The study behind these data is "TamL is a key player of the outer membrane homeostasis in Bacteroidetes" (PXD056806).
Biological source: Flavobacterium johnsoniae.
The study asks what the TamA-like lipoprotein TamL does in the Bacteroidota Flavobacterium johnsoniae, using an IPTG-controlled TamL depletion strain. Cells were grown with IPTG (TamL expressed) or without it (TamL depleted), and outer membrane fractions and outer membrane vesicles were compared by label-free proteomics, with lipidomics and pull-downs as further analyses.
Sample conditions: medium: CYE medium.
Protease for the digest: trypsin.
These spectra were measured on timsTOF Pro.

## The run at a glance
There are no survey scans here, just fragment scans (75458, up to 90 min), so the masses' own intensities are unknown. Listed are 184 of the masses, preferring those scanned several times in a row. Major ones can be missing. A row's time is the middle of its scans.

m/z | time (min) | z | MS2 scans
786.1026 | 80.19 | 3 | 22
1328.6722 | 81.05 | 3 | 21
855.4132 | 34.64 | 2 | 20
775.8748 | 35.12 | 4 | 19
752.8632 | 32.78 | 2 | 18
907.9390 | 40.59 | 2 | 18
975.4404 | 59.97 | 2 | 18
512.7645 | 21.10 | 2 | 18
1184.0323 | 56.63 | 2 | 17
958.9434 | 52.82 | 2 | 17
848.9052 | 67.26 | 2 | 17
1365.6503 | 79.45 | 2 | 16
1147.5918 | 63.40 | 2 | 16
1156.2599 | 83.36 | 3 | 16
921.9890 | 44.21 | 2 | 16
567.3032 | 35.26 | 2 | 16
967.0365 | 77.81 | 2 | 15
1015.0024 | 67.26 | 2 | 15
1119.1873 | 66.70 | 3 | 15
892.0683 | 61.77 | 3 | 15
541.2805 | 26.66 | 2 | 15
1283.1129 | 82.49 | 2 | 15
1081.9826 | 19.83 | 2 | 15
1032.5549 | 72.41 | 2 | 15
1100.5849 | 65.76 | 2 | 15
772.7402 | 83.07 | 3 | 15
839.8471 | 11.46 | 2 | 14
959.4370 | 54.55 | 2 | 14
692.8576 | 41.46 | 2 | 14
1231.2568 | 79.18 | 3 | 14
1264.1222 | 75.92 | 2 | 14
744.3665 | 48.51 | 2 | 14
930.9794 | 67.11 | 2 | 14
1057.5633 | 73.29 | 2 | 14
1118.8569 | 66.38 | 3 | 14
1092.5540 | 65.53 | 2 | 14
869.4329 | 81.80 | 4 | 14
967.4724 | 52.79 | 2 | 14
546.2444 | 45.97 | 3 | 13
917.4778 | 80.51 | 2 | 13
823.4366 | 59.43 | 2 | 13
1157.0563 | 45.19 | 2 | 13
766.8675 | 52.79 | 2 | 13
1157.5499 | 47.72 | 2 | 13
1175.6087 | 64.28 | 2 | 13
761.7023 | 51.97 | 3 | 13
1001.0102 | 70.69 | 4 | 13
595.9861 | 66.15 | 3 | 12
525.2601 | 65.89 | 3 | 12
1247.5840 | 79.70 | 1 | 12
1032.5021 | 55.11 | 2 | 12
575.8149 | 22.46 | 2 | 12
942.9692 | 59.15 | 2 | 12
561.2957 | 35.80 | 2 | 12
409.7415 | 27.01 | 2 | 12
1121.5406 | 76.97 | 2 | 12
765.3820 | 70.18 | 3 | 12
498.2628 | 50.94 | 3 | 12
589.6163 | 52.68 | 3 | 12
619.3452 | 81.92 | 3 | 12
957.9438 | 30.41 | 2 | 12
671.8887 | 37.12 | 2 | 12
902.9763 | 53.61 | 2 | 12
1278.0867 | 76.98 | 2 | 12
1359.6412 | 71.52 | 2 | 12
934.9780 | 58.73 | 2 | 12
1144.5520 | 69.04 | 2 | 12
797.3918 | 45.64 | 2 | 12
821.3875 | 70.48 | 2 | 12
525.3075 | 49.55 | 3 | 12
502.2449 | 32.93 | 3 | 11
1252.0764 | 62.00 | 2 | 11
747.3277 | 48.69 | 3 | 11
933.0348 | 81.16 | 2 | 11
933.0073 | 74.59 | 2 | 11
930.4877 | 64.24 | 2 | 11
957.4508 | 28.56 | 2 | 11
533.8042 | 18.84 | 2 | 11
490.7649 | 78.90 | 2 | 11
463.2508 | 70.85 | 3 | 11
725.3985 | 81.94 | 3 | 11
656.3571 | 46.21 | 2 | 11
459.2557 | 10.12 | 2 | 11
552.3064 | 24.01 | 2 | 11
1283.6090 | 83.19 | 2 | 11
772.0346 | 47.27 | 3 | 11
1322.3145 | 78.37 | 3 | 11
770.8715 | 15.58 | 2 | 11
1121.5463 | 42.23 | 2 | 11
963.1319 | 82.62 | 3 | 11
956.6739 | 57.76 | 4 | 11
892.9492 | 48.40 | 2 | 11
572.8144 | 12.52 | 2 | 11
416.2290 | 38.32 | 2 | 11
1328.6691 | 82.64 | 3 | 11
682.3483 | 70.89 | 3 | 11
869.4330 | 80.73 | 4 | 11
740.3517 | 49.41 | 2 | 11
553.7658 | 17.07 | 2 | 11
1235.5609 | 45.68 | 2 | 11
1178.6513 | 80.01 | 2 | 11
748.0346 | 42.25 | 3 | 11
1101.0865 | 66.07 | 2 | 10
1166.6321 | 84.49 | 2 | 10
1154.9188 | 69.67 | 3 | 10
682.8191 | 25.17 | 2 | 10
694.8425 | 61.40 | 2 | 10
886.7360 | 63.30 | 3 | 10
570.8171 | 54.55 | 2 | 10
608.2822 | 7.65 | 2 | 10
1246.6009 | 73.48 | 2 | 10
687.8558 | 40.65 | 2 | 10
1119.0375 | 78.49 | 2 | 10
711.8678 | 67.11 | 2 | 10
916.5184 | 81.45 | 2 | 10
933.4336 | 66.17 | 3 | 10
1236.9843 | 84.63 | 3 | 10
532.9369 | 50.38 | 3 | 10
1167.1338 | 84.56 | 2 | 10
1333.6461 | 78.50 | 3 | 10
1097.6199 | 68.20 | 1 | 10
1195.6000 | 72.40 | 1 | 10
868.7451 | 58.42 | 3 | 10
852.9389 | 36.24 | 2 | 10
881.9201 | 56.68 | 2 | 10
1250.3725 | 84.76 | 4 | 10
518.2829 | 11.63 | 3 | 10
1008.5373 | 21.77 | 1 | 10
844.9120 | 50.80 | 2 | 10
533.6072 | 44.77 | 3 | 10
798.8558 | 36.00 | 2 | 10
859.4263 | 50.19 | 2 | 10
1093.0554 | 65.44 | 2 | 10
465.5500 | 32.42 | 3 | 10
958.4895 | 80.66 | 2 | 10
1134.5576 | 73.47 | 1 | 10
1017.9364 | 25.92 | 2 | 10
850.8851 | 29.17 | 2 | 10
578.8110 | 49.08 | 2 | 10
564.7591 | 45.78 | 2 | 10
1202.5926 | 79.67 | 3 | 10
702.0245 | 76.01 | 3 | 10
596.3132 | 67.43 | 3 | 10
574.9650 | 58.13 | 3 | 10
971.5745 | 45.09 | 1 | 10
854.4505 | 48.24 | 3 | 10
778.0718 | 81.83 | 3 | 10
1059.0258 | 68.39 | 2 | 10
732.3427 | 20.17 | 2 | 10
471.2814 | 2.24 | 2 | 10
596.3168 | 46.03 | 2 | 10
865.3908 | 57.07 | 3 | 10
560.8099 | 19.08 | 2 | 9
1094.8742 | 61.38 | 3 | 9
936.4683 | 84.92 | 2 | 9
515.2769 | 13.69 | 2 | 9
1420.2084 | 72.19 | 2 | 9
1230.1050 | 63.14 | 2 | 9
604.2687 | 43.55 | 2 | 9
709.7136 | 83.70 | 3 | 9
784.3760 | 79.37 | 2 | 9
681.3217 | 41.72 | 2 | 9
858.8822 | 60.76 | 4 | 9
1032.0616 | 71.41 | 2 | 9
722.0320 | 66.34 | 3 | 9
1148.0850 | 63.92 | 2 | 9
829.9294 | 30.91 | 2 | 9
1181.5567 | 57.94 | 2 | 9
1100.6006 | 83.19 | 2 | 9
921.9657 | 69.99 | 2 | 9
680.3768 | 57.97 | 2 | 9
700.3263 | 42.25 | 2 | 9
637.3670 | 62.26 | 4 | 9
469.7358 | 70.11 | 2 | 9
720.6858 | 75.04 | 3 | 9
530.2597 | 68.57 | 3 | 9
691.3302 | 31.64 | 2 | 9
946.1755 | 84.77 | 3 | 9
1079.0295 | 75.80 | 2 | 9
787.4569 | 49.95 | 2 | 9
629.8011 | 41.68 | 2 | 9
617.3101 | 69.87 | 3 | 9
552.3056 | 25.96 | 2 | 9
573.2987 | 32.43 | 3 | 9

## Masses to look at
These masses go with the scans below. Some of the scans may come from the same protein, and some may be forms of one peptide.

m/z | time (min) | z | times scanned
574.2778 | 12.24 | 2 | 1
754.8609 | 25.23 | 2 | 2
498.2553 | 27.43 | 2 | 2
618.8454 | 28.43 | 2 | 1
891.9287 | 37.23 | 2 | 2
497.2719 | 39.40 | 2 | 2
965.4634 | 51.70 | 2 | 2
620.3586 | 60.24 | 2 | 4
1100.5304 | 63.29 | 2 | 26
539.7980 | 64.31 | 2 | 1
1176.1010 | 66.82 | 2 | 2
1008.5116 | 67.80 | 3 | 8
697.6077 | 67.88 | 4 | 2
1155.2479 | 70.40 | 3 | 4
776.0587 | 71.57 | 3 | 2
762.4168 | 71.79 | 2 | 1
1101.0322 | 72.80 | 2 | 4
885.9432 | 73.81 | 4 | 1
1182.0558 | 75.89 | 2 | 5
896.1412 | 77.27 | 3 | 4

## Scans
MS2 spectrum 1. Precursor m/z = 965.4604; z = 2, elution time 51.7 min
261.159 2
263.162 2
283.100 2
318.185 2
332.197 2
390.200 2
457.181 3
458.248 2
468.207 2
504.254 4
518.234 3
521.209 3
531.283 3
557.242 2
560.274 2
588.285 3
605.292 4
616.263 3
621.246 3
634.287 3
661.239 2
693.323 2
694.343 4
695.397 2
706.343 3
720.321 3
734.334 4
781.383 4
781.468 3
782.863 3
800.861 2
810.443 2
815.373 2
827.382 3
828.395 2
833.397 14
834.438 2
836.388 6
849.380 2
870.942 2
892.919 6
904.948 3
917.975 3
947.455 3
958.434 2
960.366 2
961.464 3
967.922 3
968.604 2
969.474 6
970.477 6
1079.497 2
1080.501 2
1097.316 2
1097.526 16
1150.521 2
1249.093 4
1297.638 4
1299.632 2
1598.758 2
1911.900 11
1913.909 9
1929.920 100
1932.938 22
Best hit: FIAGDETVQSTSYEINR, 99%
Protein: TonB-linked outer membrane protein, SusC/RagA family (SAMN05444388_101374, A0A1M5GE35)
Annotation:
261.159 2 b2
263.162 2 none
283.100 2 none
318.185 2 none
332.197 2 b3
390.200 2 none
457.181 3 none
458.248 2 none
468.207 2 none
504.254 4 b5
518.234 3 none
521.209 3 none
531.283 3 y4
557.242 2 none
560.274 2 none
588.285 3 none
605.292 4 none
616.263 3 none
621.246 3 none
634.287 3 none
661.239 2 none
693.323 2 none
694.343 4 y5
695.397 2 none
706.343 3 a7
720.321 3 none
734.334 4 b7
781.383 4 y6
781.468 3 none
782.863 3 none
800.861 2 none
810.443 2 none
815.373 2 none
827.382 3 none
828.395 2 none
833.397 14 b8
834.438 2 none
836.388 6 none
849.380 2 none
870.942 2 none
892.919 6 none
904.948 3 none
917.975 3 none
947.455 3 none
958.434 2 none
960.366 2 none
961.464 3 b9
967.922 3 none
968.604 2 none
969.474 6 y8
970.477 6 y8 iso1
1079.497 2 y9-H2O
1080.501 2 y9-NH3
1097.316 2 none
1097.526 16 y9
1150.521 2 none
1249.093 4 none
1297.638 4 y11
1299.632 2 none
1598.758 2 y14
1911.900 11 none
1913.909 9 none
1929.920 100 prec
1932.938 22 none

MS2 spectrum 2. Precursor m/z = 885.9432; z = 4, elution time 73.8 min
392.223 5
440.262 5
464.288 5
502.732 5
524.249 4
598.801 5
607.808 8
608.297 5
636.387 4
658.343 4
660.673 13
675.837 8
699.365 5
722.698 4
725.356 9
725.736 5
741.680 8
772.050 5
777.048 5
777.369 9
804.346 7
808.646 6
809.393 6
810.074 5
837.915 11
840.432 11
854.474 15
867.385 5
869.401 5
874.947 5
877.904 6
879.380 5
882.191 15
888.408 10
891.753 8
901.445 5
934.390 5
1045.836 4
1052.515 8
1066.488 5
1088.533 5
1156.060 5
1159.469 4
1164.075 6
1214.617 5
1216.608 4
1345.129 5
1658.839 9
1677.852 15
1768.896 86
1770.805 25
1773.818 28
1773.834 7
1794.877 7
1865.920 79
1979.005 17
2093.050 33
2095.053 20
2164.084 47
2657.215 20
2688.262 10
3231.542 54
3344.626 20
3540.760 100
Best hit: VPIPGYVGASGDTYANLADMENRGVDIELGYRK, 90%
Protein: TonB-linked outer membrane protein, SusC/RagA family (SAMN05444388_101374, A0A1M5GE35)
Annotation:
392.223 5 none
440.262 5 none
464.288 5 b5
502.732 5 none
524.249 4 none
598.801 5 none
607.808 8 none
608.297 5 none
636.387 4 y5
658.343 4 none
660.673 13 none
675.837 8 none
699.365 5 none
722.698 4 none
725.356 9 none
725.736 5 none
741.680 8 none
772.050 5 none
777.048 5 none
777.369 9 none
804.346 7 none
808.646 6 y30⁴⁺
809.393 6 none
810.074 5 y21³⁺
837.915 11 none
840.432 11 y14²⁺
854.474 15 b9
867.385 5 none
869.401 5 none
874.947 5 none
877.904 6 none
879.380 5 none
882.191 15 none
888.408 10 none
891.753 8 none
901.445 5 none
934.390 5 none
1045.836 4 none
1052.515 8 none
1066.488 5 none
1088.533 5 none
1156.060 5 none
1159.469 4 none
1164.075 6 y20²⁺
1214.617 5 b13
1216.608 4 none
1345.129 5 none
1658.839 9 none
1677.852 15 none
1768.896 86 none
1770.805 25 none
1773.818 28 none
1773.834 7 none
1794.877 7 y15
1865.920 79 y16
1979.005 17 y17
2093.050 33 y18
2095.053 20 none
2164.084 47 y19
2657.215 20 none
2688.262 10 none
3231.542 54 y30
3344.626 20 y31
3540.760 100 prec

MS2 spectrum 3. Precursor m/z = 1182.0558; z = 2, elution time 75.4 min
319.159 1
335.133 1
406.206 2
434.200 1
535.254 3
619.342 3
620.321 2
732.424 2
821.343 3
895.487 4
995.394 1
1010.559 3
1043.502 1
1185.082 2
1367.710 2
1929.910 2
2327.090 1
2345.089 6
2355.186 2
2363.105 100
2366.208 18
Best hit: GGYGVTGN[+0.9840]DSSPDFLYLSTIGNK, 40%; GGYGVTGNDSSPDFLYLSTIGNK at M+1, 10%
Protein: TonB-linked outer membrane protein, SusC/RagA family (SAMN05444388_101374, A0A1M5GE35), if the peptide is right
Annotation under the best match:
319.159 1 none
335.133 1 b4
406.206 2 a5
434.200 1 b5
535.254 3 b6
619.342 3 y6
620.321 2 none
732.424 2 y7
821.343 3 none
895.487 4 y8
995.394 1 none
1010.559 3 none
1043.502 1 y20²⁺
1185.082 2 none
1367.710 2 y12
1929.910 2 y18
2327.090 1 none
2345.089 6 none
2355.186 2 none
2363.105 100 prec
2366.208 18 none

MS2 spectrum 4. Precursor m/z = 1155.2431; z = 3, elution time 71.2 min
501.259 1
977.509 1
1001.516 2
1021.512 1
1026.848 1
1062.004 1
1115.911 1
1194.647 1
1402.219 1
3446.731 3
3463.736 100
Best hit: TN[+0.9840]GIFQTQADIDNYKNAAGVVIQPNAKPGDFR, 15%; TNGIFQTQADIDNYKN[+0.9840]AAGVVIQPNAKPGDFR, 15%; TNGIFQTQADIDN[+0.9840]YKNAAGVVIQPNAKPGDFR, 15%; TNGIFQTQ[+0.9840]ADIDNYKNAAGVVIQPNAKPGDFR, 10%
Protein: TonB-linked outer membrane protein, SusC/RagA family (SAMN05444388_101374, A0A1M5GE35), if the peptide is right
Annotation under the best match:
501.259 1 y9²⁺
977.509 1 none
1001.516 2 y9
1021.512 1 none
1026.848 1 none
1062.004 1 b20²⁺
1115.911 1 none
1194.647 1 none
1402.219 1 none
3446.731 3 none
3463.736 100 prec

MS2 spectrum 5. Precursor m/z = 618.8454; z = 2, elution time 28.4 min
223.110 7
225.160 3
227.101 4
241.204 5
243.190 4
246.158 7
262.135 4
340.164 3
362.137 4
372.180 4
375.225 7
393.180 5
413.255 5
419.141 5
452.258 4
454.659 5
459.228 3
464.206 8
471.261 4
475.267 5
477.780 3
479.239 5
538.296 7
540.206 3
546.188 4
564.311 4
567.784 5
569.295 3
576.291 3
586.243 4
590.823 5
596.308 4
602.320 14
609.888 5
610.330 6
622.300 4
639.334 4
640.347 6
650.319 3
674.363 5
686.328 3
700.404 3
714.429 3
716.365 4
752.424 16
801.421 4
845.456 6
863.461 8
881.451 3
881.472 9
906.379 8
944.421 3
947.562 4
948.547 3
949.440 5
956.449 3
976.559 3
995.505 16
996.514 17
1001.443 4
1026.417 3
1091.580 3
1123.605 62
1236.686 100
Best hit: IKNEITYIDK, 99%
Protein: TonB-linked outer membrane protein, SusC/RagA family (SAMN05444388_101374, A0A1M5GE35)
Annotation:
223.110 7 none
225.160 3 b2-NH3
227.101 4 none
241.204 5 none
243.190 4 none
246.158 7 none
262.135 4 y2
340.164 3 none
362.137 4 none
372.180 4 none
375.225 7 y3
393.180 5 none
413.255 5 none
419.141 5 none
452.258 4 none
454.659 5 none
459.228 3 none
464.206 8 none
471.261 4 none
475.267 5 none
477.780 3 none
479.239 5 none
538.296 7 y4
540.206 3 none
546.188 4 none
564.311 4 none
567.784 5 none
569.295 3 none
576.291 3 none
586.243 4 none
590.823 5 none
596.308 4 none
602.320 14 none
609.888 5 none
610.330 6 prec-NH3²⁺
622.300 4 y5-NH3
639.334 4 y5
640.347 6 none
650.319 3 none
674.363 5 none
686.328 3 none
700.404 3 none
714.429 3 none
716.365 4 none
752.424 16 y6
801.421 4 none
845.456 6 b7-NH3
863.461 8 y7-H2O
881.451 3 y7
881.472 9 none
906.379 8 none
944.421 3 none
947.562 4 none
948.547 3 none
949.440 5 none
956.449 3 none
976.559 3 none
995.505 16 y8
996.514 17 y8 iso1
1001.443 4 none
1026.417 3 none
1091.580 3 none
1123.605 62 y9
1236.686 100 prec

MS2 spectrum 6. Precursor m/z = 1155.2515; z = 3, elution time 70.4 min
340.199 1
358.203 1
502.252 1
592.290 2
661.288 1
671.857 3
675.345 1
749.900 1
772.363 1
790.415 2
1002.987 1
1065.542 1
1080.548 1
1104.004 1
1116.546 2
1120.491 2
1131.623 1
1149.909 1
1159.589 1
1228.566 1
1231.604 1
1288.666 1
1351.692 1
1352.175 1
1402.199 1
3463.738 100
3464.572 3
Best hit: TNGIFQTQADIDNYKNAAGVVIQPN[+0.9840]AKPGDFR, 50%; TNGIFQTQADIDNYKNAAGVVIQ[+0.9840]PNAKPGDFR, 5%
Protein: TonB-linked outer membrane protein, SusC/RagA family (SAMN05444388_101374, A0A1M5GE35), if the peptide is right
Annotation under the best match:
340.199 1 none
358.203 1 none
502.252 1 none
592.290 2 none
661.288 1 none
671.857 3 y12²⁺
675.345 1 none
749.900 1 y14²⁺
772.363 1 none
790.415 2 y7
1002.987 1 b19-H2O²⁺
1065.542 1 none
1080.548 1 y20²⁺
1104.004 1 none
1116.546 2 none
1120.491 2 none
1131.623 1 none
1149.909 1 none
1159.589 1 none
1228.566 1 none
1231.604 1 b23²⁺
1288.666 1 none
1351.692 1 y25²⁺
1352.175 1 none
1402.199 1 y26²⁺
3463.738 100 none
3464.572 3 none

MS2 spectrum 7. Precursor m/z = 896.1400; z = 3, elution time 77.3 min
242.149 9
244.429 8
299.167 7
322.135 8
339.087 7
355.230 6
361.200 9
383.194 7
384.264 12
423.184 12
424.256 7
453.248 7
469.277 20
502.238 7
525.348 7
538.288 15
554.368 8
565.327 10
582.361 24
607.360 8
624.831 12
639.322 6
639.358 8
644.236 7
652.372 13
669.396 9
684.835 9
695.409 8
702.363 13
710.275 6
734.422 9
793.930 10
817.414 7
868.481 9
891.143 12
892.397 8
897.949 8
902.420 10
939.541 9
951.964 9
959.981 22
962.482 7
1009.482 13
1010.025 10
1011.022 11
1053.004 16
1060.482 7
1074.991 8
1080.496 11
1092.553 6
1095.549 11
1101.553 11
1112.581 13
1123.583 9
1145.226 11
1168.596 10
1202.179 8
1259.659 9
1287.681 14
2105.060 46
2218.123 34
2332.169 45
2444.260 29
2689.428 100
Best hit: IGALNLSVNGNFSYIKNEITYIDK, 90%
Protein: TonB-linked outer membrane protein, SusC/RagA family (SAMN05444388_101374, A0A1M5GE35)
Annotation:
242.149 9 b3
244.429 8 none
299.167 7 none
322.135 8 none
339.087 7 none
355.230 6 b4
361.200 9 none
383.194 7 none
384.264 12 none
423.184 12 none
424.256 7 none
453.248 7 none
469.277 20 b5
502.238 7 none
525.348 7 none
538.288 15 y4
554.368 8 a6
565.327 10 b6-NH3
582.361 24 b6
607.360 8 none
624.831 12 none
639.322 6 none
639.358 8 none
644.236 7 none
652.372 13 b7-NH3
669.396 9 b7
684.835 9 none
695.409 8 none
702.363 13 none
710.275 6 none
734.422 9 y6-H2O
793.930 10 none
817.414 7 y13²⁺
868.481 9 none
891.143 12 none
892.397 8 none
897.949 8 none
902.420 10 none
939.541 9 b10
951.964 9 none
959.981 22 y16²⁺
962.482 7 none
1009.482 13 none
1010.025 10 none
1011.022 11 none
1053.004 16 none
1060.482 7 none
1074.991 8 none
1080.496 11 none
1092.553 6 none
1095.549 11 none
1101.553 11 none
1112.581 13 none
1123.583 9 y9
1145.226 11 none
1168.596 10 none
1202.179 8 none
1259.659 9 none
1287.681 14 b13
2105.060 46 y18
2218.123 34 y19
2332.169 45 y20
2444.260 29 none
2689.428 100 none

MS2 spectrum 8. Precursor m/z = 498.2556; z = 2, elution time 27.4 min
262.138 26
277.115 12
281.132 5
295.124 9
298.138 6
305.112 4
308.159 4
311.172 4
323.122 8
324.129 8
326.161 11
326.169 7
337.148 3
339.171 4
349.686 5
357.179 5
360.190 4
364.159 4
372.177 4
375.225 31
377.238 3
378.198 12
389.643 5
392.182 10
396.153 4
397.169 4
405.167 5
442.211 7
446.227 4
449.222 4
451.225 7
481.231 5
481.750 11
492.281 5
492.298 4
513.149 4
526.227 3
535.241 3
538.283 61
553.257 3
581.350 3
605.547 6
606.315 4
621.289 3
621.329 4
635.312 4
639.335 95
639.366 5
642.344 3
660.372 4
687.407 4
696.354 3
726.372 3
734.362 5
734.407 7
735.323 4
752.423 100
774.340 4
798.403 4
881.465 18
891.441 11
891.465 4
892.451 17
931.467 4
Relative to scan 5, the neutral mass is about 241.18 Da lighter. Shared peaks include that scan's y2, y3, y4, y5, y6 and y7.
Best hit: NEITYIDK, 99%
Protein: TonB-linked outer membrane protein, SusC/RagA family (SAMN05444388_101374, A0A1M5GE35)
Annotation:
262.138 26 y2
277.115 12 none
281.132 5 none
295.124 9 none
298.138 6 none
305.112 4 none
308.159 4 none
311.172 4 y5-H2O²⁺
323.122 8 none
324.129 8 none
326.161 11 none
326.169 7 none
337.148 3 none
339.171 4 b3-H2O
349.686 5 none
357.179 5 b3
360.190 4 none
364.159 4 none
372.177 4 none
375.225 31 y3
377.238 3 none
378.198 12 none
389.643 5 none
392.182 10 int YID
396.153 4 none
397.169 4 none
405.167 5 none
442.211 7 none
446.227 4 none
449.222 4 none
451.225 7 none
481.231 5 none
481.750 11 none
492.281 5 none
492.298 4 none
513.149 4 none
526.227 3 none
535.241 3 none
538.283 61 y4
553.257 3 none
581.350 3 none
605.547 6 none
606.315 4 none
621.289 3 b5
621.329 4 y5-H2O
635.312 4 none
639.335 95 y5
639.366 5 none
642.344 3 none
660.372 4 none
687.407 4 none
696.354 3 none
726.372 3 none
734.362 5 b6
734.407 7 y6-H2O
735.323 4 none
752.423 100 y6
774.340 4 none
798.403 4 none
881.465 18 y7
891.441 11 none
891.465 4 none
892.451 17 none
931.467 4 none

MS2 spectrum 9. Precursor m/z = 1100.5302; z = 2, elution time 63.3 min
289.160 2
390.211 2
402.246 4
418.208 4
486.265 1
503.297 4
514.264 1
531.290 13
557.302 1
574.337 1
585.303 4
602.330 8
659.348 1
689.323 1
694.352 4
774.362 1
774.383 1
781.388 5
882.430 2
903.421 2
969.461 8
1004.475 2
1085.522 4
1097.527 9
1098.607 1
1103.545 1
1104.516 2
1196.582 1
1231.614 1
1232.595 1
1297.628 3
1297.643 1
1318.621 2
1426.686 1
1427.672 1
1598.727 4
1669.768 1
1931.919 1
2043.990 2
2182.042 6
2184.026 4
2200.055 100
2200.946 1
Against scan 1, the neutral mass is about 270.14 Da heavier. Shared peaks include scan 1's y5, y6, y8, y9, y11 and y14. Shifted by that mass: scan 1's b2 to 531.290 (b5 here), b3 to 602.330 (b6 here), b5 to 774.383 (b8 here), b7 to 1004.475 (b10 here), b8 to 1103.545 (b11 here).
Best hit: GVNFIAGDETVQSTSYEINR, 99%
Protein: TonB-linked outer membrane protein, SusC/RagA family (SAMN05444388_101374, A0A1M5GE35)
Annotation:
289.160 2 y2
390.211 2 a4
402.246 4 y3
418.208 4 b4
486.265 1 none
503.297 4 a5
514.264 1 b5-NH3
531.290 13 b5
557.302 1 none
574.337 1 a6
585.303 4 b6-NH3
602.330 8 b6
659.348 1 b7
689.323 1 none
694.352 4 y5
774.362 1 none
774.383 1 b8
781.388 5 y6
882.430 2 y7
903.421 2 b9
969.461 8 y8
1004.475 2 b10
1085.522 4 b11-H2O
1097.527 9 y9
1098.607 1 none
1103.545 1 b11
1104.516 2 none
1196.582 1 y10
1231.614 1 b12
1232.595 1 none
1297.628 3 none
1297.643 1 y11
1318.621 2 b13
1426.686 1 y12
1427.672 1 none
1598.727 4 y14
1669.768 1 b16
1931.919 1 none
2043.990 2 y18
2182.042 6 none
2184.026 4 none
2200.055 100 prec
2200.946 1 none

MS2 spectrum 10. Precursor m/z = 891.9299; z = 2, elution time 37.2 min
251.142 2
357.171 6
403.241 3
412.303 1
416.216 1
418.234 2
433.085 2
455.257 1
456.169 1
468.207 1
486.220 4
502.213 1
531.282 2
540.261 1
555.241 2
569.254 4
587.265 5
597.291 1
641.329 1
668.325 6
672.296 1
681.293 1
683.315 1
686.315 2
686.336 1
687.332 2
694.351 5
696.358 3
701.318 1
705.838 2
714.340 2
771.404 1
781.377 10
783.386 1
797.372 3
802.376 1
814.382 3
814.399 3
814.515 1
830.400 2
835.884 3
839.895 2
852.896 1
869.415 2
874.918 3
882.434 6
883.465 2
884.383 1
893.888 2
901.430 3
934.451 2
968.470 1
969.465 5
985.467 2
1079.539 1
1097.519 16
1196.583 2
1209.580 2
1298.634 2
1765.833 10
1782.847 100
Relative to scan 1, this peptide measures about 147.06 Da lighter. The peaks in common include that scan's y4, y5, y6, y8 and y9. Moved by the same mass: scan 1's b7 to 587.265 (b6 here), b8 to 686.336 (b7 here), b9 to 814.399 (b8 here).
Best hit: IAGDETVQSTSYEINR, 99%
Protein: TonB-linked outer membrane protein, SusC/RagA family (SAMN05444388_101374, A0A1M5GE35)
Annotation:
251.142 2 none
357.171 6 b4
403.241 3 none
412.303 1 none
416.216 1 int TVQS
418.234 2 none
433.085 2 none
455.257 1 none
456.169 1 none
468.207 1 b5-H2O
486.220 4 b5
502.213 1 none
531.282 2 y4
540.261 1 y9-H2O²⁺
555.241 2 none
569.254 4 b6-H2O
587.265 5 b6
597.291 1 none
641.329 1 none
668.325 6 b7-H2O
672.296 1 none
681.293 1 none
683.315 1 none
686.315 2 none
686.336 1 b7
687.332 2 none
694.351 5 y5
696.358 3 none
701.318 1 none
705.838 2 none
714.340 2 none
771.404 1 none
781.377 10 y6
783.386 1 none
797.372 3 b8-NH3
802.376 1 none
814.382 3 none
814.399 3 b8
814.515 1 none
830.400 2 none
835.884 3 none
839.895 2 none
852.896 1 none
869.415 2 none
874.918 3 none
882.434 6 y7
883.465 2 none
884.383 1 b9-NH3
893.888 2 none
901.430 3 b9
934.451 2 none
968.470 1 none
969.465 5 y8
985.467 2 b10-NH3
1079.539 1 none
1097.519 16 y9
1196.583 2 y10
1209.580 2 none
1298.634 2 none
1765.833 10 none
1782.847 100 prec

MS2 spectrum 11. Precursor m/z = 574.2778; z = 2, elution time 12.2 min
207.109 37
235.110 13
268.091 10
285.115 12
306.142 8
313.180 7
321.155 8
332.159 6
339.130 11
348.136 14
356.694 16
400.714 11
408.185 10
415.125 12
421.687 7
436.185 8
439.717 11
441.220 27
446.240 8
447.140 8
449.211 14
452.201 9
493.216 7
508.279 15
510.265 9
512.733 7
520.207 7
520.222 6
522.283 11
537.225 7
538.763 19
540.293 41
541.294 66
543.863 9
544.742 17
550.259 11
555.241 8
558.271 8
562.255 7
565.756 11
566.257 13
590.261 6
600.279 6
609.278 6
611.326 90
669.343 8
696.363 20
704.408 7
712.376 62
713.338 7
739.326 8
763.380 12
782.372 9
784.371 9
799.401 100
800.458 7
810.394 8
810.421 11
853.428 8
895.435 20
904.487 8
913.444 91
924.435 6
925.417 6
Best hit: AYNSTAVEHR, 99%
Protein: TonB-linked outer membrane protein, SusC/RagA family (SAMN05444388_101374, A0A1M5GE35)
Annotation:
207.109 37 a2
235.110 13 b2
268.091 10 none
285.115 12 none
306.142 8 none
313.180 7 none
321.155 8 a3
332.159 6 none
339.130 11 none
348.136 14 none
356.694 16 y6²⁺
400.714 11 none
408.185 10 none
415.125 12 none
421.687 7 none
436.185 8 b4
439.717 11 none
441.220 27 y3
446.240 8 none
447.140 8 none
449.211 14 none
452.201 9 none
493.216 7 none
508.279 15 none
510.265 9 none
512.733 7 none
520.207 7 b5-NH3
520.222 6 none
522.283 11 y4-H2O
537.225 7 b5
538.763 19 y9²⁺
540.293 41 y4
541.294 66 none
543.863 9 none
544.742 17 none
550.259 11 none
555.241 8 none
558.271 8 none
562.255 7 none
565.756 11 prec-NH3²⁺
566.257 13 prec-NH3²⁺ iso1
590.261 6 b6-H2O
600.279 6 none
609.278 6 none
611.326 90 y5
669.343 8 none
696.363 20 none
704.408 7 none
712.376 62 y6
713.338 7 none
739.326 8 none
763.380 12 none
782.372 9 y7-NH3
784.371 9 none
799.401 100 y7
800.458 7 none
810.394 8 none
810.421 11 none
853.428 8 none
895.435 20 y8-H2O
904.487 8 none
913.444 91 y8
924.435 6 none
925.417 6 none

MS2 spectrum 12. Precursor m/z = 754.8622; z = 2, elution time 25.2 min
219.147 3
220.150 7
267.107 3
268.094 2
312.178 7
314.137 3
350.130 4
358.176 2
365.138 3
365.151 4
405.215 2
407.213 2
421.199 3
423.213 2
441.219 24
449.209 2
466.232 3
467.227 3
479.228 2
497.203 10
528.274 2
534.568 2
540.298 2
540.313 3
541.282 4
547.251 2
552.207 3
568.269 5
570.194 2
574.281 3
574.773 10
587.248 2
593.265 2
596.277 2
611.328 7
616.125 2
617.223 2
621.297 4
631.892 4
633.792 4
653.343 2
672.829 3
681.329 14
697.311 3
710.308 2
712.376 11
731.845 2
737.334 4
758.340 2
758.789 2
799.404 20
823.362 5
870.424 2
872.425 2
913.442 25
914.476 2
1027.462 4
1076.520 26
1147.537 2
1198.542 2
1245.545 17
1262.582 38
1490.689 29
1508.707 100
Against scan 11, this peptide measures about 361.17 Da heavier. The peaks in common include that scan's y3, y4, y5, y6, y7 and y8. Shifted by that mass: scan 11's b2 to 596.277 (b5 here).
Best hit: FVN[+0.9840]AYNSTAVEHR, 98%
Protein: TonB-linked outer membrane protein, SusC/RagA family (SAMN05444388_101374, A0A1M5GE35)
Annotation:
219.147 3 a2
220.150 7 none
267.107 3 none
268.094 2 none
312.178 7 y2
314.137 3 none
350.130 4 none
358.176 2 none
365.138 3 none
365.151 4 none
405.215 2 none
407.213 2 none
421.199 3 none
423.213 2 y3-H2O
441.219 24 y3
449.209 2 none
466.232 3 none
467.227 3 none
479.228 2 none
497.203 10 none
528.274 2 none
534.568 2 none
540.298 2 y4
540.313 3 none
541.282 4 none
547.251 2 none
552.207 3 none
568.269 5 none
570.194 2 none
574.281 3 y10²⁺
574.773 10 none
587.248 2 none
593.265 2 none
596.277 2 b5
611.328 7 y5
616.125 2 none
617.223 2 none
621.297 4 none
631.892 4 none
633.792 4 none
653.343 2 none
672.829 3 none
681.329 14 y12²⁺
697.311 3 none
710.308 2 b6
712.376 11 y6
731.845 2 none
737.334 4 none
758.340 2 none
758.789 2 none
799.404 20 y7
823.362 5 none
870.424 2 none
872.425 2 none
913.442 25 y8
914.476 2 none
1027.462 4 none
1076.520 26 y9
1147.537 2 y10
1198.542 2 none
1245.545 17 y11-NH3
1262.582 38 y11
1490.689 29 none
1508.707 100 none

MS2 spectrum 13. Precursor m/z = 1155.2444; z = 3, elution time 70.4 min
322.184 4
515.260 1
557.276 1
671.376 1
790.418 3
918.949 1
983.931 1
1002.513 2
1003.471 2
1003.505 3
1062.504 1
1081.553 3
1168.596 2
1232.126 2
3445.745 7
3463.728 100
Best hit: TNGIFQTQADIDNYKNAAGVVIQPN[+0.9840]AKPGDFR, 25%; TNGIFQTQADIDNYKN[+0.9840]AAGVVIQPNAKPGDFR, 5%; TNGIFQTQADIDN[+0.9840]YKNAAGVVIQPNAKPGDFR, 5%
Protein: TonB-linked outer membrane protein, SusC/RagA family (SAMN05444388_101374, A0A1M5GE35), if the peptide is right
Annotation under the best match:
322.184 4 y2
515.260 1 b5-H2O
557.276 1 y10-NH3²⁺
671.376 1 none
790.418 3 y7
918.949 1 none
983.931 1 none
1002.513 2 y9
1003.471 2 b19-NH3²⁺
1003.505 3 none
1062.504 1 none
1081.553 3 none
1168.596 2 none
1232.126 2 none
3445.745 7 none
3463.728 100 prec

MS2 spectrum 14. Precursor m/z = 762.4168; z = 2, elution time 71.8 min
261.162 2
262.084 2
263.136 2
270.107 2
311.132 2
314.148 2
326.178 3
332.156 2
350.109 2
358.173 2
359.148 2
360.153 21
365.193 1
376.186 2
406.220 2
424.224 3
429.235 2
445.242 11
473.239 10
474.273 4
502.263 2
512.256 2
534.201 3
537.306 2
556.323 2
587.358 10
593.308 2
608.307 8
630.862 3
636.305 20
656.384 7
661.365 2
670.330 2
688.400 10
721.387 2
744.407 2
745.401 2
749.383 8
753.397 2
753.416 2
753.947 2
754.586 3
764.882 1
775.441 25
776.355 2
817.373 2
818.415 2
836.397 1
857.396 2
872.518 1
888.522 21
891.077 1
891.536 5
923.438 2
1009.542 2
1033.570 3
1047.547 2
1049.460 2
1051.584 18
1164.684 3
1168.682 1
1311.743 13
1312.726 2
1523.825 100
Best hit: PDFLYLSTIGNKR, 99%
Protein: TonB-linked outer membrane protein, SusC/RagA family (SAMN05444388_101374, A0A1M5GE35)
Annotation:
261.162 2 none
262.084 2 none
263.136 2 none
270.107 2 none
311.132 2 none
314.148 2 none
326.178 3 none
332.156 2 a3
350.109 2 none
358.173 2 none
359.148 2 none
360.153 21 b3
365.193 1 none
376.186 2 int DFL
406.220 2 none
424.224 3 int FLY
429.235 2 none
445.242 11 a4
473.239 10 b4
474.273 4 y4
502.263 2 none
512.256 2 none
534.201 3 none
537.306 2 int FLYL
556.323 2 none
587.358 10 y5
593.308 2 none
608.307 8 a5
630.862 3 none
636.305 20 b5
656.384 7 y11²⁺
661.365 2 none
670.330 2 none
688.400 10 y6
721.387 2 a6
744.407 2 none
745.401 2 none
749.383 8 b6
753.397 2 none
753.416 2 prec-H2O²⁺
753.947 2 none
754.586 3 none
764.882 1 none
775.441 25 y7
776.355 2 none
817.373 2 none
818.415 2 b7-H2O
836.397 1 none
857.396 2 none
872.518 1 none
888.522 21 y8
891.077 1 none
891.536 5 none
923.438 2 none
1009.542 2 none
1033.570 3 y9-H2O
1047.547 2 none
1049.460 2 none
1051.584 18 y9
1164.684 3 y10
1168.682 1 none
1311.743 13 y11
1312.726 2 none
1523.825 100 none

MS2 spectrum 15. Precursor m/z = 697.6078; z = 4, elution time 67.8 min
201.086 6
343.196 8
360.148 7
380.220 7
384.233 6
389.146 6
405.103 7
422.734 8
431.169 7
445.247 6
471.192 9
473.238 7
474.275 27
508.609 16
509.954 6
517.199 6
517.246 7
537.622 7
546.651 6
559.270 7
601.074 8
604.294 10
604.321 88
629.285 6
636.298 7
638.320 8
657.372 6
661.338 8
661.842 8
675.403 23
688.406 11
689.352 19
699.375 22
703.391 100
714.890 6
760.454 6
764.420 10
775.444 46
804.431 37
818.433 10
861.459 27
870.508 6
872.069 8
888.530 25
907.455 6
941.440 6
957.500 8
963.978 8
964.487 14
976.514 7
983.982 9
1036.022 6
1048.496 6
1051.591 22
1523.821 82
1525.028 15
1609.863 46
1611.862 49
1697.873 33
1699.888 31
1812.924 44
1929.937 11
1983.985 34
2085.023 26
Relative to scan 14, this peptide measures about 1263.58 Da heavier. The peaks in common include scan 14's y4, y6, y7, y8 and y9.
Best hit: IRGGYGVTGNDSSPDFLYLSTIGNKR, 99%
Protein: TonB-linked outer membrane protein, SusC/RagA family (SAMN05444388_101374, A0A1M5GE35)
Annotation:
201.086 6 none
343.196 8 b7-H2O²⁺
360.148 7 none
380.220 7 none
384.233 6 b4
389.146 6 none
405.103 7 none
422.734 8 none
431.169 7 none
445.247 6 none
471.192 9 none
473.238 7 int PDFL
474.275 27 y4
508.609 16 y13³⁺
509.954 6 none
517.199 6 none
517.246 7 none
537.622 7 y14³⁺
546.651 6 none
559.270 7 none
601.074 8 none
604.294 10 none
604.321 88 b6
629.285 6 none
636.298 7 int PDFLY
638.320 8 none
657.372 6 none
661.338 8 none
661.842 8 none
675.403 23 none
688.406 11 y6
689.352 19 none
699.375 22 none
703.391 100 b7
714.890 6 none
760.454 6 none
764.420 10 none
775.444 46 y7
804.431 37 b8
818.433 10 none
861.459 27 b9
870.508 6 y8-H2O
872.069 8 none
888.530 25 y8
907.455 6 none
941.440 6 b18-H2O²⁺
957.500 8 b10-H2O
963.978 8 y17²⁺
964.487 14 y17²⁺ iso1
976.514 7 none
983.982 9 y18-NH3²⁺
1036.022 6 none
1048.496 6 none
1051.591 22 y9
1523.821 82 y13
1525.028 15 none
1609.863 46 none
1611.862 49 none
1697.873 33 y15
1699.888 31 none
1812.924 44 y16
1929.937 11 none
1983.985 34 y18
2085.023 26 y19

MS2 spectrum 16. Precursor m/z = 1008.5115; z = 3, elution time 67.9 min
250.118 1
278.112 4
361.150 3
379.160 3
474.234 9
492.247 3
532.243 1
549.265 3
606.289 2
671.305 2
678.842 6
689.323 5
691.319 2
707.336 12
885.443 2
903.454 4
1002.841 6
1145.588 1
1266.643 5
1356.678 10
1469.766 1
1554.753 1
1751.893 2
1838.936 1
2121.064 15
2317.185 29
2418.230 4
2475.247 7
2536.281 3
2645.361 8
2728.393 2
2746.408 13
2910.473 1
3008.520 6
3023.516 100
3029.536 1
Best hit: NYTIGGTPVPGQSPNAIPNPDLKWEETK, 90%
Protein: TonB-linked outer membrane protein, SusC/RagA family (SAMN05444388_101374, A0A1M5GE35)
Annotation:
250.118 1 a2
278.112 4 b2
361.150 3 b3-H2O
379.160 3 b3
474.234 9 b4-H2O
492.247 3 b4
532.243 1 b5-NH3
549.265 3 b5
606.289 2 b6
671.305 2 none
678.842 6 y11²⁺
689.323 5 b7-H2O
691.319 2 none
707.336 12 b7
885.443 2 b9-H2O
903.454 4 b9
1002.841 6 prec-NH3³⁺
1145.588 1 y9
1266.643 5 y24²⁺
1356.678 10 y11
1469.766 1 y12
1554.753 1 b16
1751.893 2 y15
1838.936 1 y16
2121.064 15 y19
2317.185 29 y21
2418.230 4 y22
2475.247 7 y23
2536.281 3 none
2645.361 8 y25
2728.393 2 y26-H2O
2746.408 13 y26
2910.473 1 none
3008.520 6 none
3023.516 100 prec
3029.536 1 none

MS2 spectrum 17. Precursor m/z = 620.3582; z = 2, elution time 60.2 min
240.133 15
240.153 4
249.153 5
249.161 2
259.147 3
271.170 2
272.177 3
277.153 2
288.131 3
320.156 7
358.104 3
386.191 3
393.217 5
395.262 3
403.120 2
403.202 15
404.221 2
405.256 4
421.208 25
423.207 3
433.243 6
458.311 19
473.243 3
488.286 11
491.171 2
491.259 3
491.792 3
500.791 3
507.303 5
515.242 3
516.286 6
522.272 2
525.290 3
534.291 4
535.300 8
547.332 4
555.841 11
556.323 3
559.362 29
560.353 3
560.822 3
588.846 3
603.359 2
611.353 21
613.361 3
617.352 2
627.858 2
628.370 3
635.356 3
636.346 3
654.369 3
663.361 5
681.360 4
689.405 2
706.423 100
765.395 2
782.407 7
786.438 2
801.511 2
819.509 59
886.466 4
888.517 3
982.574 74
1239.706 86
Best hit: EKYIFTGIIR, 99%
Protein: TonB-linked outer membrane protein, SusC/RagA family (SAMN05444388_101374, A0A1M5GE35)
Annotation:
240.133 15 b2-H2O
240.153 4 none
249.153 5 none
249.161 2 int YI-CO
259.147 3 none
271.170 2 none
272.177 3 none
277.153 2 int YI
288.131 3 none
320.156 7 none
358.104 3 none
386.191 3 none
393.217 5 a3
395.262 3 none
403.120 2 none
403.202 15 b3-H2O
404.221 2 none
405.256 4 none
421.208 25 b3
423.207 3 none
433.243 6 none
458.311 19 y4
473.243 3 none
488.286 11 none
491.171 2 none
491.259 3 none
491.792 3 y8²⁺
500.791 3 none
507.303 5 none
515.242 3 none
516.286 6 b4-H2O
522.272 2 none
525.290 3 none
534.291 4 b4
535.300 8 none
547.332 4 y9-NH3²⁺
555.841 11 y9²⁺
556.323 3 none
559.362 29 y5
560.353 3 none
560.822 3 none
588.846 3 none
603.359 2 none
611.353 21 prec-H2O²⁺
613.361 3 none
617.352 2 none
627.858 2 none
628.370 3 none
635.356 3 none
636.346 3 none
654.369 3 none
663.361 5 b5-H2O
681.360 4 b5
689.405 2 y6-NH3
706.423 100 y6
765.395 2 b6-NH3
782.407 7 b6
786.438 2 none
801.511 2 y7-H2O
819.509 59 y7
886.466 4 none
888.517 3 none
982.574 74 y8
1239.706 86 prec

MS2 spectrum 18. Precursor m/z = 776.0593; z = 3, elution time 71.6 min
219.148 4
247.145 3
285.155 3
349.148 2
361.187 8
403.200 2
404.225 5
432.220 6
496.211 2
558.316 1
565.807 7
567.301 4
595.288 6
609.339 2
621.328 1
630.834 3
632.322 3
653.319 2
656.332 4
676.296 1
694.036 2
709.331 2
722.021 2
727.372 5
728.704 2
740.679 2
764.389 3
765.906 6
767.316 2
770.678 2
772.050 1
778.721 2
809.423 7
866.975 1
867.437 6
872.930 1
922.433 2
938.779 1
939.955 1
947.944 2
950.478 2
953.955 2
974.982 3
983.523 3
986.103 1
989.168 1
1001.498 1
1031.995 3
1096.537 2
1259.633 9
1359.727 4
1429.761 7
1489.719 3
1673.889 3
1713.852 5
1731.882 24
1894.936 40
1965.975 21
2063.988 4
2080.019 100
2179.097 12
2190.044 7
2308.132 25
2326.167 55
Best hit: FVNAYNSTAVEHRVESLFSR, 99%
Protein: TonB-linked outer membrane protein, SusC/RagA family (SAMN05444388_101374, A0A1M5GE35)
Annotation:
219.148 4 a2
247.145 3 b2
285.155 3 int VNA
349.148 2 int NAY
361.187 8 b3
403.200 2 none
404.225 5 none
432.220 6 b4
496.211 2 none
558.316 1 none
565.807 7 y9²⁺
567.301 4 none
595.288 6 b5
609.339 2 y5
621.328 1 y10-H2O²⁺
630.834 3 none
632.322 3 none
653.319 2 none
656.332 4 none
676.296 1 none
694.036 2 none
709.331 2 b6
722.021 2 none
727.372 5 none
728.704 2 none
740.679 2 none
764.389 3 none
765.906 6 y13²⁺
767.316 2 none
770.678 2 none
772.050 1 none
778.721 2 none
809.423 7 y14²⁺
866.975 1 none
867.437 6 none
872.930 1 none
922.433 2 none
938.779 1 none
939.955 1 none
947.944 2 none
950.478 2 b17-H2O²⁺
953.955 2 none
974.982 3 y17-NH3²⁺
983.523 3 none
986.103 1 none
989.168 1 none
1001.498 1 none
1031.995 3 y18-NH3²⁺
1096.537 2 none
1259.633 9 none
1359.727 4 none
1429.761 7 y12
1489.719 3 b13
1673.889 3 none
1713.852 5 y15-H2O
1731.882 24 y15
1894.936 40 y16
1965.975 21 y17
2063.988 4 none
2080.019 100 y18
2179.097 12 y19
2190.044 7 none
2308.132 25 none
2326.167 55 prec

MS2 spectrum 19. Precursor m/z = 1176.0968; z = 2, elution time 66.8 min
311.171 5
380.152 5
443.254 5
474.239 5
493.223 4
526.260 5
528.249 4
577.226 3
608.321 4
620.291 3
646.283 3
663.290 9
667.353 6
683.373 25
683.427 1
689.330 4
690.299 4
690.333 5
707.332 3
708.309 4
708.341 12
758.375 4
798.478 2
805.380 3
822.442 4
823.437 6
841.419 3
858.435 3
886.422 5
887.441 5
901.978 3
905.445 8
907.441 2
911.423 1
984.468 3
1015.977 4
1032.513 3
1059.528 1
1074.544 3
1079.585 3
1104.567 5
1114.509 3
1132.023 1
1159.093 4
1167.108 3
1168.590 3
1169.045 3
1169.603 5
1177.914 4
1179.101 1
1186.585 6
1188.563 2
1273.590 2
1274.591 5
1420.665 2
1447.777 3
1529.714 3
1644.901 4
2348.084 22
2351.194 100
Best hit: N[+0.9840]YTIGGTPVPGQSPNAIPNPDLK, 70%
Protein: TonB-linked outer membrane protein, SusC/RagA family (SAMN05444388_101374, A0A1M5GE35), if the peptide is right
Annotation:
311.171 5 none
380.152 5 b3
443.254 5 none
474.239 5 none
493.223 4 b4
526.260 5 none
528.249 4 none
577.226 3 none
608.321 4 none
620.291 3 none
646.283 3 none
663.290 9 none
667.353 6 y13-NH3²⁺
683.373 25 y6
683.427 1 none
689.330 4 none
690.299 4 b7-H2O
690.333 5 none
707.332 3 none
708.309 4 b7
708.341 12 none
758.375 4 none
798.478 2 none
805.380 3 b8
822.442 4 y16²⁺
823.437 6 none
841.419 3 none
858.435 3 none
886.422 5 b9-H2O
887.441 5 none
901.978 3 none
905.445 8 none
907.441 2 none
911.423 1 none
984.468 3 b10-NH3
1015.977 4 none
1032.513 3 none
1059.528 1 none
1074.544 3 none
1079.585 3 none
1104.567 5 none
1114.509 3 none
1132.023 1 none
1159.093 4 none
1167.108 3 prec-H2O²⁺
1168.590 3 none
1169.045 3 none
1169.603 5 none
1177.914 4 none
1179.101 1 none
1186.585 6 b12
1188.563 2 none
1273.590 2 b13
1274.591 5 none
1420.665 2 none
1447.777 3 y14
1529.714 3 none
1644.901 4 none
2348.084 22 none
2351.194 100 prec

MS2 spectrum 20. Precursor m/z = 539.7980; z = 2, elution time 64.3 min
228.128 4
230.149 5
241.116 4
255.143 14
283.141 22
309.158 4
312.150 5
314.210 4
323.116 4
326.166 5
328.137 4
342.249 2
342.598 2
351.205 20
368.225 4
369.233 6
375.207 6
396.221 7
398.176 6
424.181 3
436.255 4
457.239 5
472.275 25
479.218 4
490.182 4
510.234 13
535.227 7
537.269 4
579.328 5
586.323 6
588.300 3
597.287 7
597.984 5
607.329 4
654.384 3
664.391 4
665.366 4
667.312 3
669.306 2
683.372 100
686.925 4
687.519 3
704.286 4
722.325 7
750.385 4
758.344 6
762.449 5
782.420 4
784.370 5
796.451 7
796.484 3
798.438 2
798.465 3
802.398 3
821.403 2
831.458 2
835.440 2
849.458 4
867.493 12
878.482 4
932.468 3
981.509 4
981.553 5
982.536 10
Best hit: PNAIPNPDLK, 99%
Protein: TonB-linked outer membrane protein, SusC/RagA family (SAMN05444388_101374, A0A1M5GE35)
Annotation:
228.128 4 none
230.149 5 none
241.116 4 none
255.143 14 a3
283.141 22 b3
309.158 4 int PNP
312.150 5 none
314.210 4 none
323.116 4 none
326.166 5 none
328.137 4 none
342.249 2 none
342.598 2 none
351.205 20 none
368.225 4 none
369.233 6 none
375.207 6 none
396.221 7 b4
398.176 6 none
424.181 3 int PNPD
436.255 4 none
457.239 5 none
472.275 25 y4
479.218 4 none
490.182 4 none
510.234 13 none
535.227 7 none
537.269 4 int PNPDL
579.328 5 a6
586.323 6 y5
588.300 3 none
597.287 7 none
597.984 5 none
607.329 4 b6
654.384 3 none
664.391 4 none
665.366 4 y6-H2O
667.312 3 none
669.306 2 none
683.372 100 y6
686.925 4 none
687.519 3 none
704.286 4 none
722.325 7 none
750.385 4 none
758.344 6 none
762.449 5 none
782.420 4 none
784.370 5 none
796.451 7 y7
796.484 3 none
798.438 2 none
798.465 3 none
802.398 3 none
821.403 2 none
831.458 2 none
835.440 2 none
849.458 4 none
867.493 12 y8
878.482 4 none
932.468 3 b9
981.509 4 none
981.553 5 y9
982.536 10 none

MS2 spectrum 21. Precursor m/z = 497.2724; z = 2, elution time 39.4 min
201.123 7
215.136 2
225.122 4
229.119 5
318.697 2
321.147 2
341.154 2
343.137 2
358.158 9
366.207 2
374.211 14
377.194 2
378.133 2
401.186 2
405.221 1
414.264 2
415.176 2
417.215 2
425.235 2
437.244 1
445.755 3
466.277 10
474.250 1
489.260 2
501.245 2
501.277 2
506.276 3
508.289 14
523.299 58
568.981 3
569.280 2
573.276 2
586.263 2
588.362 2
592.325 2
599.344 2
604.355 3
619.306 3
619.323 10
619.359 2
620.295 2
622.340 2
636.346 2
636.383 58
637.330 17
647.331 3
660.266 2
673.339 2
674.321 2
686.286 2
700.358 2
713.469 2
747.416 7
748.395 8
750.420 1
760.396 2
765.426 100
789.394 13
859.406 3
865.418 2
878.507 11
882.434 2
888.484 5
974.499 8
Best hit: DIELGYRK, 99%
Protein: TonB-linked outer membrane protein, SusC/RagA family (SAMN05444388_101374, A0A1M5GE35)
Annotation:
201.123 7 a2
215.136 2 none
225.122 4 none
229.119 5 b2
318.697 2 y5²⁺
321.147 2 none
341.154 2 none
343.137 2 none
358.158 9 b3
366.207 2 none
374.211 14 y6-H2O²⁺
377.194 2 int GYR
378.133 2 none
401.186 2 none
405.221 1 none
414.264 2 none
415.176 2 none
417.215 2 none
425.235 2 none
437.244 1 none
445.755 3 none
466.277 10 y3
474.250 1 none
489.260 2 none
501.245 2 none
501.277 2 none
506.276 3 y4-NH3
508.289 14 none
523.299 58 y4
568.981 3 none
569.280 2 none
573.276 2 none
586.263 2 none
588.362 2 none
592.325 2 none
599.344 2 none
604.355 3 none
619.306 3 none
619.323 10 none
619.359 2 y5-NH3
620.295 2 none
622.340 2 none
636.346 2 none
636.383 58 y5
637.330 17 none
647.331 3 none
660.266 2 none
673.339 2 none
674.321 2 none
686.286 2 none
700.358 2 none
713.469 2 none
747.416 7 y6-H2O
748.395 8 y6-NH3
750.420 1 none
760.396 2 none
765.426 100 y6
789.394 13 none
859.406 3 none
865.418 2 none
878.507 11 y7
882.434 2 none
888.484 5 none
974.499 8 none

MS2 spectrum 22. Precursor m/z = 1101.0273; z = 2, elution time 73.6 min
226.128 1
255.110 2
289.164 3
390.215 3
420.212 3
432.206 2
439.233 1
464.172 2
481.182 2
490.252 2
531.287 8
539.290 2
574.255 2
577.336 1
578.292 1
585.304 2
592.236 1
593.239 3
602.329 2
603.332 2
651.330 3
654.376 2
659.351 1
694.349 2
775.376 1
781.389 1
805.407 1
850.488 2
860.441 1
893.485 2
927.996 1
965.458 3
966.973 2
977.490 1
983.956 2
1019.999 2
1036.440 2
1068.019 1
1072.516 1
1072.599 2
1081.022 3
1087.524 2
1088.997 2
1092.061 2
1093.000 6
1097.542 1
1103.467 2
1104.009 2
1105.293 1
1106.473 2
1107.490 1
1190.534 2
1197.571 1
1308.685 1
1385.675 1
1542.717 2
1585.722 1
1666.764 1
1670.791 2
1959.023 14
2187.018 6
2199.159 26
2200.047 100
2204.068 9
Compared with scan 9, this peptide measures about 0.99 Da heavier. Recurring here: scan 9's b5, b6, b7, y2, y5 and y6. Shifted by that mass: that scan's y10 to 1197.571.
Best hit: GVNFIAGDETVQ[+0.9840]STSYEINR, 55%; GVNFIAGDETVQSTSYEINR at M+1, 15%
Protein: TonB-linked outer membrane protein, SusC/RagA family (SAMN05444388_101374, A0A1M5GE35), if the peptide is right
Annotation under the best match:
226.128 1 none
255.110 2 none
289.164 3 y2
390.215 3 none
420.212 3 none
432.206 2 none
439.233 1 none
464.172 2 none
481.182 2 none
490.252 2 none
531.287 8 b5
539.290 2 none
574.255 2 none
577.336 1 none
578.292 1 none
585.304 2 b6-NH3
592.236 1 none
593.239 3 none
602.329 2 b6
603.332 2 none
651.330 3 none
654.376 2 none
659.351 1 b7
694.349 2 y5
775.376 1 none
781.389 1 y6
805.407 1 none
850.488 2 none
860.441 1 none
893.485 2 none
927.996 1 none
965.458 3 none
966.973 2 none
977.490 1 none
983.956 2 none
1019.999 2 none
1036.440 2 none
1068.019 1 none
1072.516 1 y19²⁺
1072.599 2 none
1081.022 3 none
1087.524 2 none
1088.997 2 none
1092.061 2 none
1093.000 6 none
1097.542 1 none
1103.467 2 none
1104.009 2 none
1105.293 1 none
1106.473 2 none
1107.490 1 none
1190.534 2 none
1197.571 1 y10
1308.685 1 none
1385.675 1 none
1542.717 2 y13
1585.722 1 none
1666.764 1 none
1670.791 2 none
1959.023 14 none
2187.018 6 none
2199.159 26 none
2200.047 100 none
2204.068 9 none

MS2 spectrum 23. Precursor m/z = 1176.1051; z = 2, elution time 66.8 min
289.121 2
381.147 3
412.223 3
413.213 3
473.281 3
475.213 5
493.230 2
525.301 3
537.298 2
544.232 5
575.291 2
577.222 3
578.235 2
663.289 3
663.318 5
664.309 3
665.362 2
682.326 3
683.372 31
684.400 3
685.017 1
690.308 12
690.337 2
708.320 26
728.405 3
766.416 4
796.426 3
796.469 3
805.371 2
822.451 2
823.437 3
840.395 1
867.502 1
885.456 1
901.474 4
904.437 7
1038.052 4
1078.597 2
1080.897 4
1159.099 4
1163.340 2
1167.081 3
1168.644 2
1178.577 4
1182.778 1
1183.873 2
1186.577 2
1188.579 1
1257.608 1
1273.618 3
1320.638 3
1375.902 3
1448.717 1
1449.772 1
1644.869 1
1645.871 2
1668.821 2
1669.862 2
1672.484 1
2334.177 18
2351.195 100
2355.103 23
Relative to scan 20, the neutral mass is about 1272.61 Da heavier. Shared peaks include scan 20's y6, y7 and y8. Shifted by that mass: that scan's b4 to 1668.821 (b17 here).
Best hit: N[+0.9840]YTIGGTPVPGQSPNAIPNPDLK, 85%
Protein: TonB-linked outer membrane protein, SusC/RagA family (SAMN05444388_101374, A0A1M5GE35)
Annotation:
289.121 2 none
381.147 3 none
412.223 3 none
413.213 3 none
473.281 3 none
475.213 5 b4-H2O
493.230 2 b4
525.301 3 none
537.298 2 none
544.232 5 none
575.291 2 none
577.222 3 none
578.235 2 none
663.289 3 none
663.318 5 none
664.309 3 none
665.362 2 y6-H2O
682.326 3 none
683.372 31 y6
684.400 3 none
685.017 1 none
690.308 12 b7-H2O
690.337 2 none
708.320 26 b7
728.405 3 none
766.416 4 none
796.426 3 none
796.469 3 y7
805.371 2 b8
822.451 2 y16²⁺
823.437 3 none
840.395 1 none
867.502 1 y8
885.456 1 none
901.474 4 y18²⁺
904.437 7 b9
1038.052 4 none
1078.597 2 y10
1080.897 4 none
1159.099 4 none
1163.340 2 none
1167.081 3 prec-H2O²⁺
1168.644 2 none
1178.577 4 none
1182.778 1 none
1183.873 2 none
1186.577 2 b12
1188.579 1 none
1257.608 1 none
1273.618 3 b13
1320.638 3 none
1375.902 3 none
1448.717 1 none
1449.772 1 none
1644.869 1 none
1645.871 2 none
1668.821 2 b17
1669.862 2 none
1672.484 1 none
2334.177 18 none
2351.195 100 prec
2355.103 23 none

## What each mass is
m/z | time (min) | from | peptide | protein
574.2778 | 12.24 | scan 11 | AYNSTAVEHR | TonB-linked outer membrane protein, SusC/RagA family (A0A1M5GE35)
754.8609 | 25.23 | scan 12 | FVN[+0.9840]AYNSTAVEHR | TonB-linked outer membrane protein, SusC/RagA family (A0A1M5GE35)
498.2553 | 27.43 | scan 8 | NEITYIDK | TonB-linked outer membrane protein, SusC/RagA family (A0A1M5GE35)
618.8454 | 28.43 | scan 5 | IKNEITYIDK | TonB-linked outer membrane protein, SusC/RagA family (A0A1M5GE35)
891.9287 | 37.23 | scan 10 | IAGDETVQSTSYEINR | TonB-linked outer membrane protein, SusC/RagA family (A0A1M5GE35)
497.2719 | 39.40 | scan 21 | DIELGYRK | TonB-linked outer membrane protein, SusC/RagA family (A0A1M5GE35)
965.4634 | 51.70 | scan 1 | FIAGDETVQSTSYEINR | TonB-linked outer membrane protein, SusC/RagA family (A0A1M5GE35)
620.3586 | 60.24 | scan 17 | EKYIFTGIIR | TonB-linked outer membrane protein, SusC/RagA family (A0A1M5GE35)
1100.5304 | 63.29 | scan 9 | GVNFIAGDETVQSTSYEINR | TonB-linked outer membrane protein, SusC/RagA family (A0A1M5GE35)
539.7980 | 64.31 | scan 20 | PNAIPNPDLK | TonB-linked outer membrane protein, SusC/RagA family (A0A1M5GE35)
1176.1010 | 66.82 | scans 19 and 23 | N[+0.9840]YTIGGTPVPGQSPNAIPNPDLK | TonB-linked outer membrane protein, SusC/RagA family (A0A1M5GE35)
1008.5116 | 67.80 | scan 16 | NYTIGGTPVPGQSPNAIPNPDLKWEETK | TonB-linked outer membrane protein, SusC/RagA family (A0A1M5GE35)
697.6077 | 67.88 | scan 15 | IRGGYGVTGNDSSPDFLYLSTIGNKR | TonB-linked outer membrane protein, SusC/RagA family (A0A1M5GE35)
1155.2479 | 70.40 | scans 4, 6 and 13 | TNGIFQTQADIDNYKNAAGVVIQPN[+0.9840]AKPGDFR (uncertain) | TonB-linked outer membrane protein, SusC/RagA family (A0A1M5GE35), if the peptide is right
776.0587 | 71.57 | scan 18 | FVNAYNSTAVEHRVESLFSR | TonB-linked outer membrane protein, SusC/RagA family (A0A1M5GE35)
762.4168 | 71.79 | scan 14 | PDFLYLSTIGNKR | TonB-linked outer membrane protein, SusC/RagA family (A0A1M5GE35)
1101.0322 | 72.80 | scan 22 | GVNFIAGDETVQ[+0.9840]STSYEINR (uncertain) | TonB-linked outer membrane protein, SusC/RagA family (A0A1M5GE35), if the peptide is right
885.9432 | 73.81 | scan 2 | VPIPGYVGASGDTYANLADMENRGVDIELGYRK | TonB-linked outer membrane protein, SusC/RagA family (A0A1M5GE35)
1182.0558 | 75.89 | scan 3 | GGYGVTGN[+0.9840]DSSPDFLYLSTIGNK (only a guess) | TonB-linked outer membrane protein, SusC/RagA family (A0A1M5GE35), if the peptide is right
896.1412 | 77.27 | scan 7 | IGALNLSVNGNFSYIKNEITYIDK | TonB-linked outer membrane protein, SusC/RagA family (A0A1M5GE35)

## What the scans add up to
- Scans 1, 2, 5, 7, 8, 9, 10, 11, 12, 14, 15, 16, 17, 18, 20, 21 and 23: 17 peptides of TonB-linked outer membrane protein, SusC/RagA family (SAMN05444388_101374, A0A1M5GE35). These scans cover residues 576-595, 602-611, 653-706, 738-770 and 772-815 of its 1049 residues. Scans 3, 4, 6, 13, 19 and 22 may belong here too.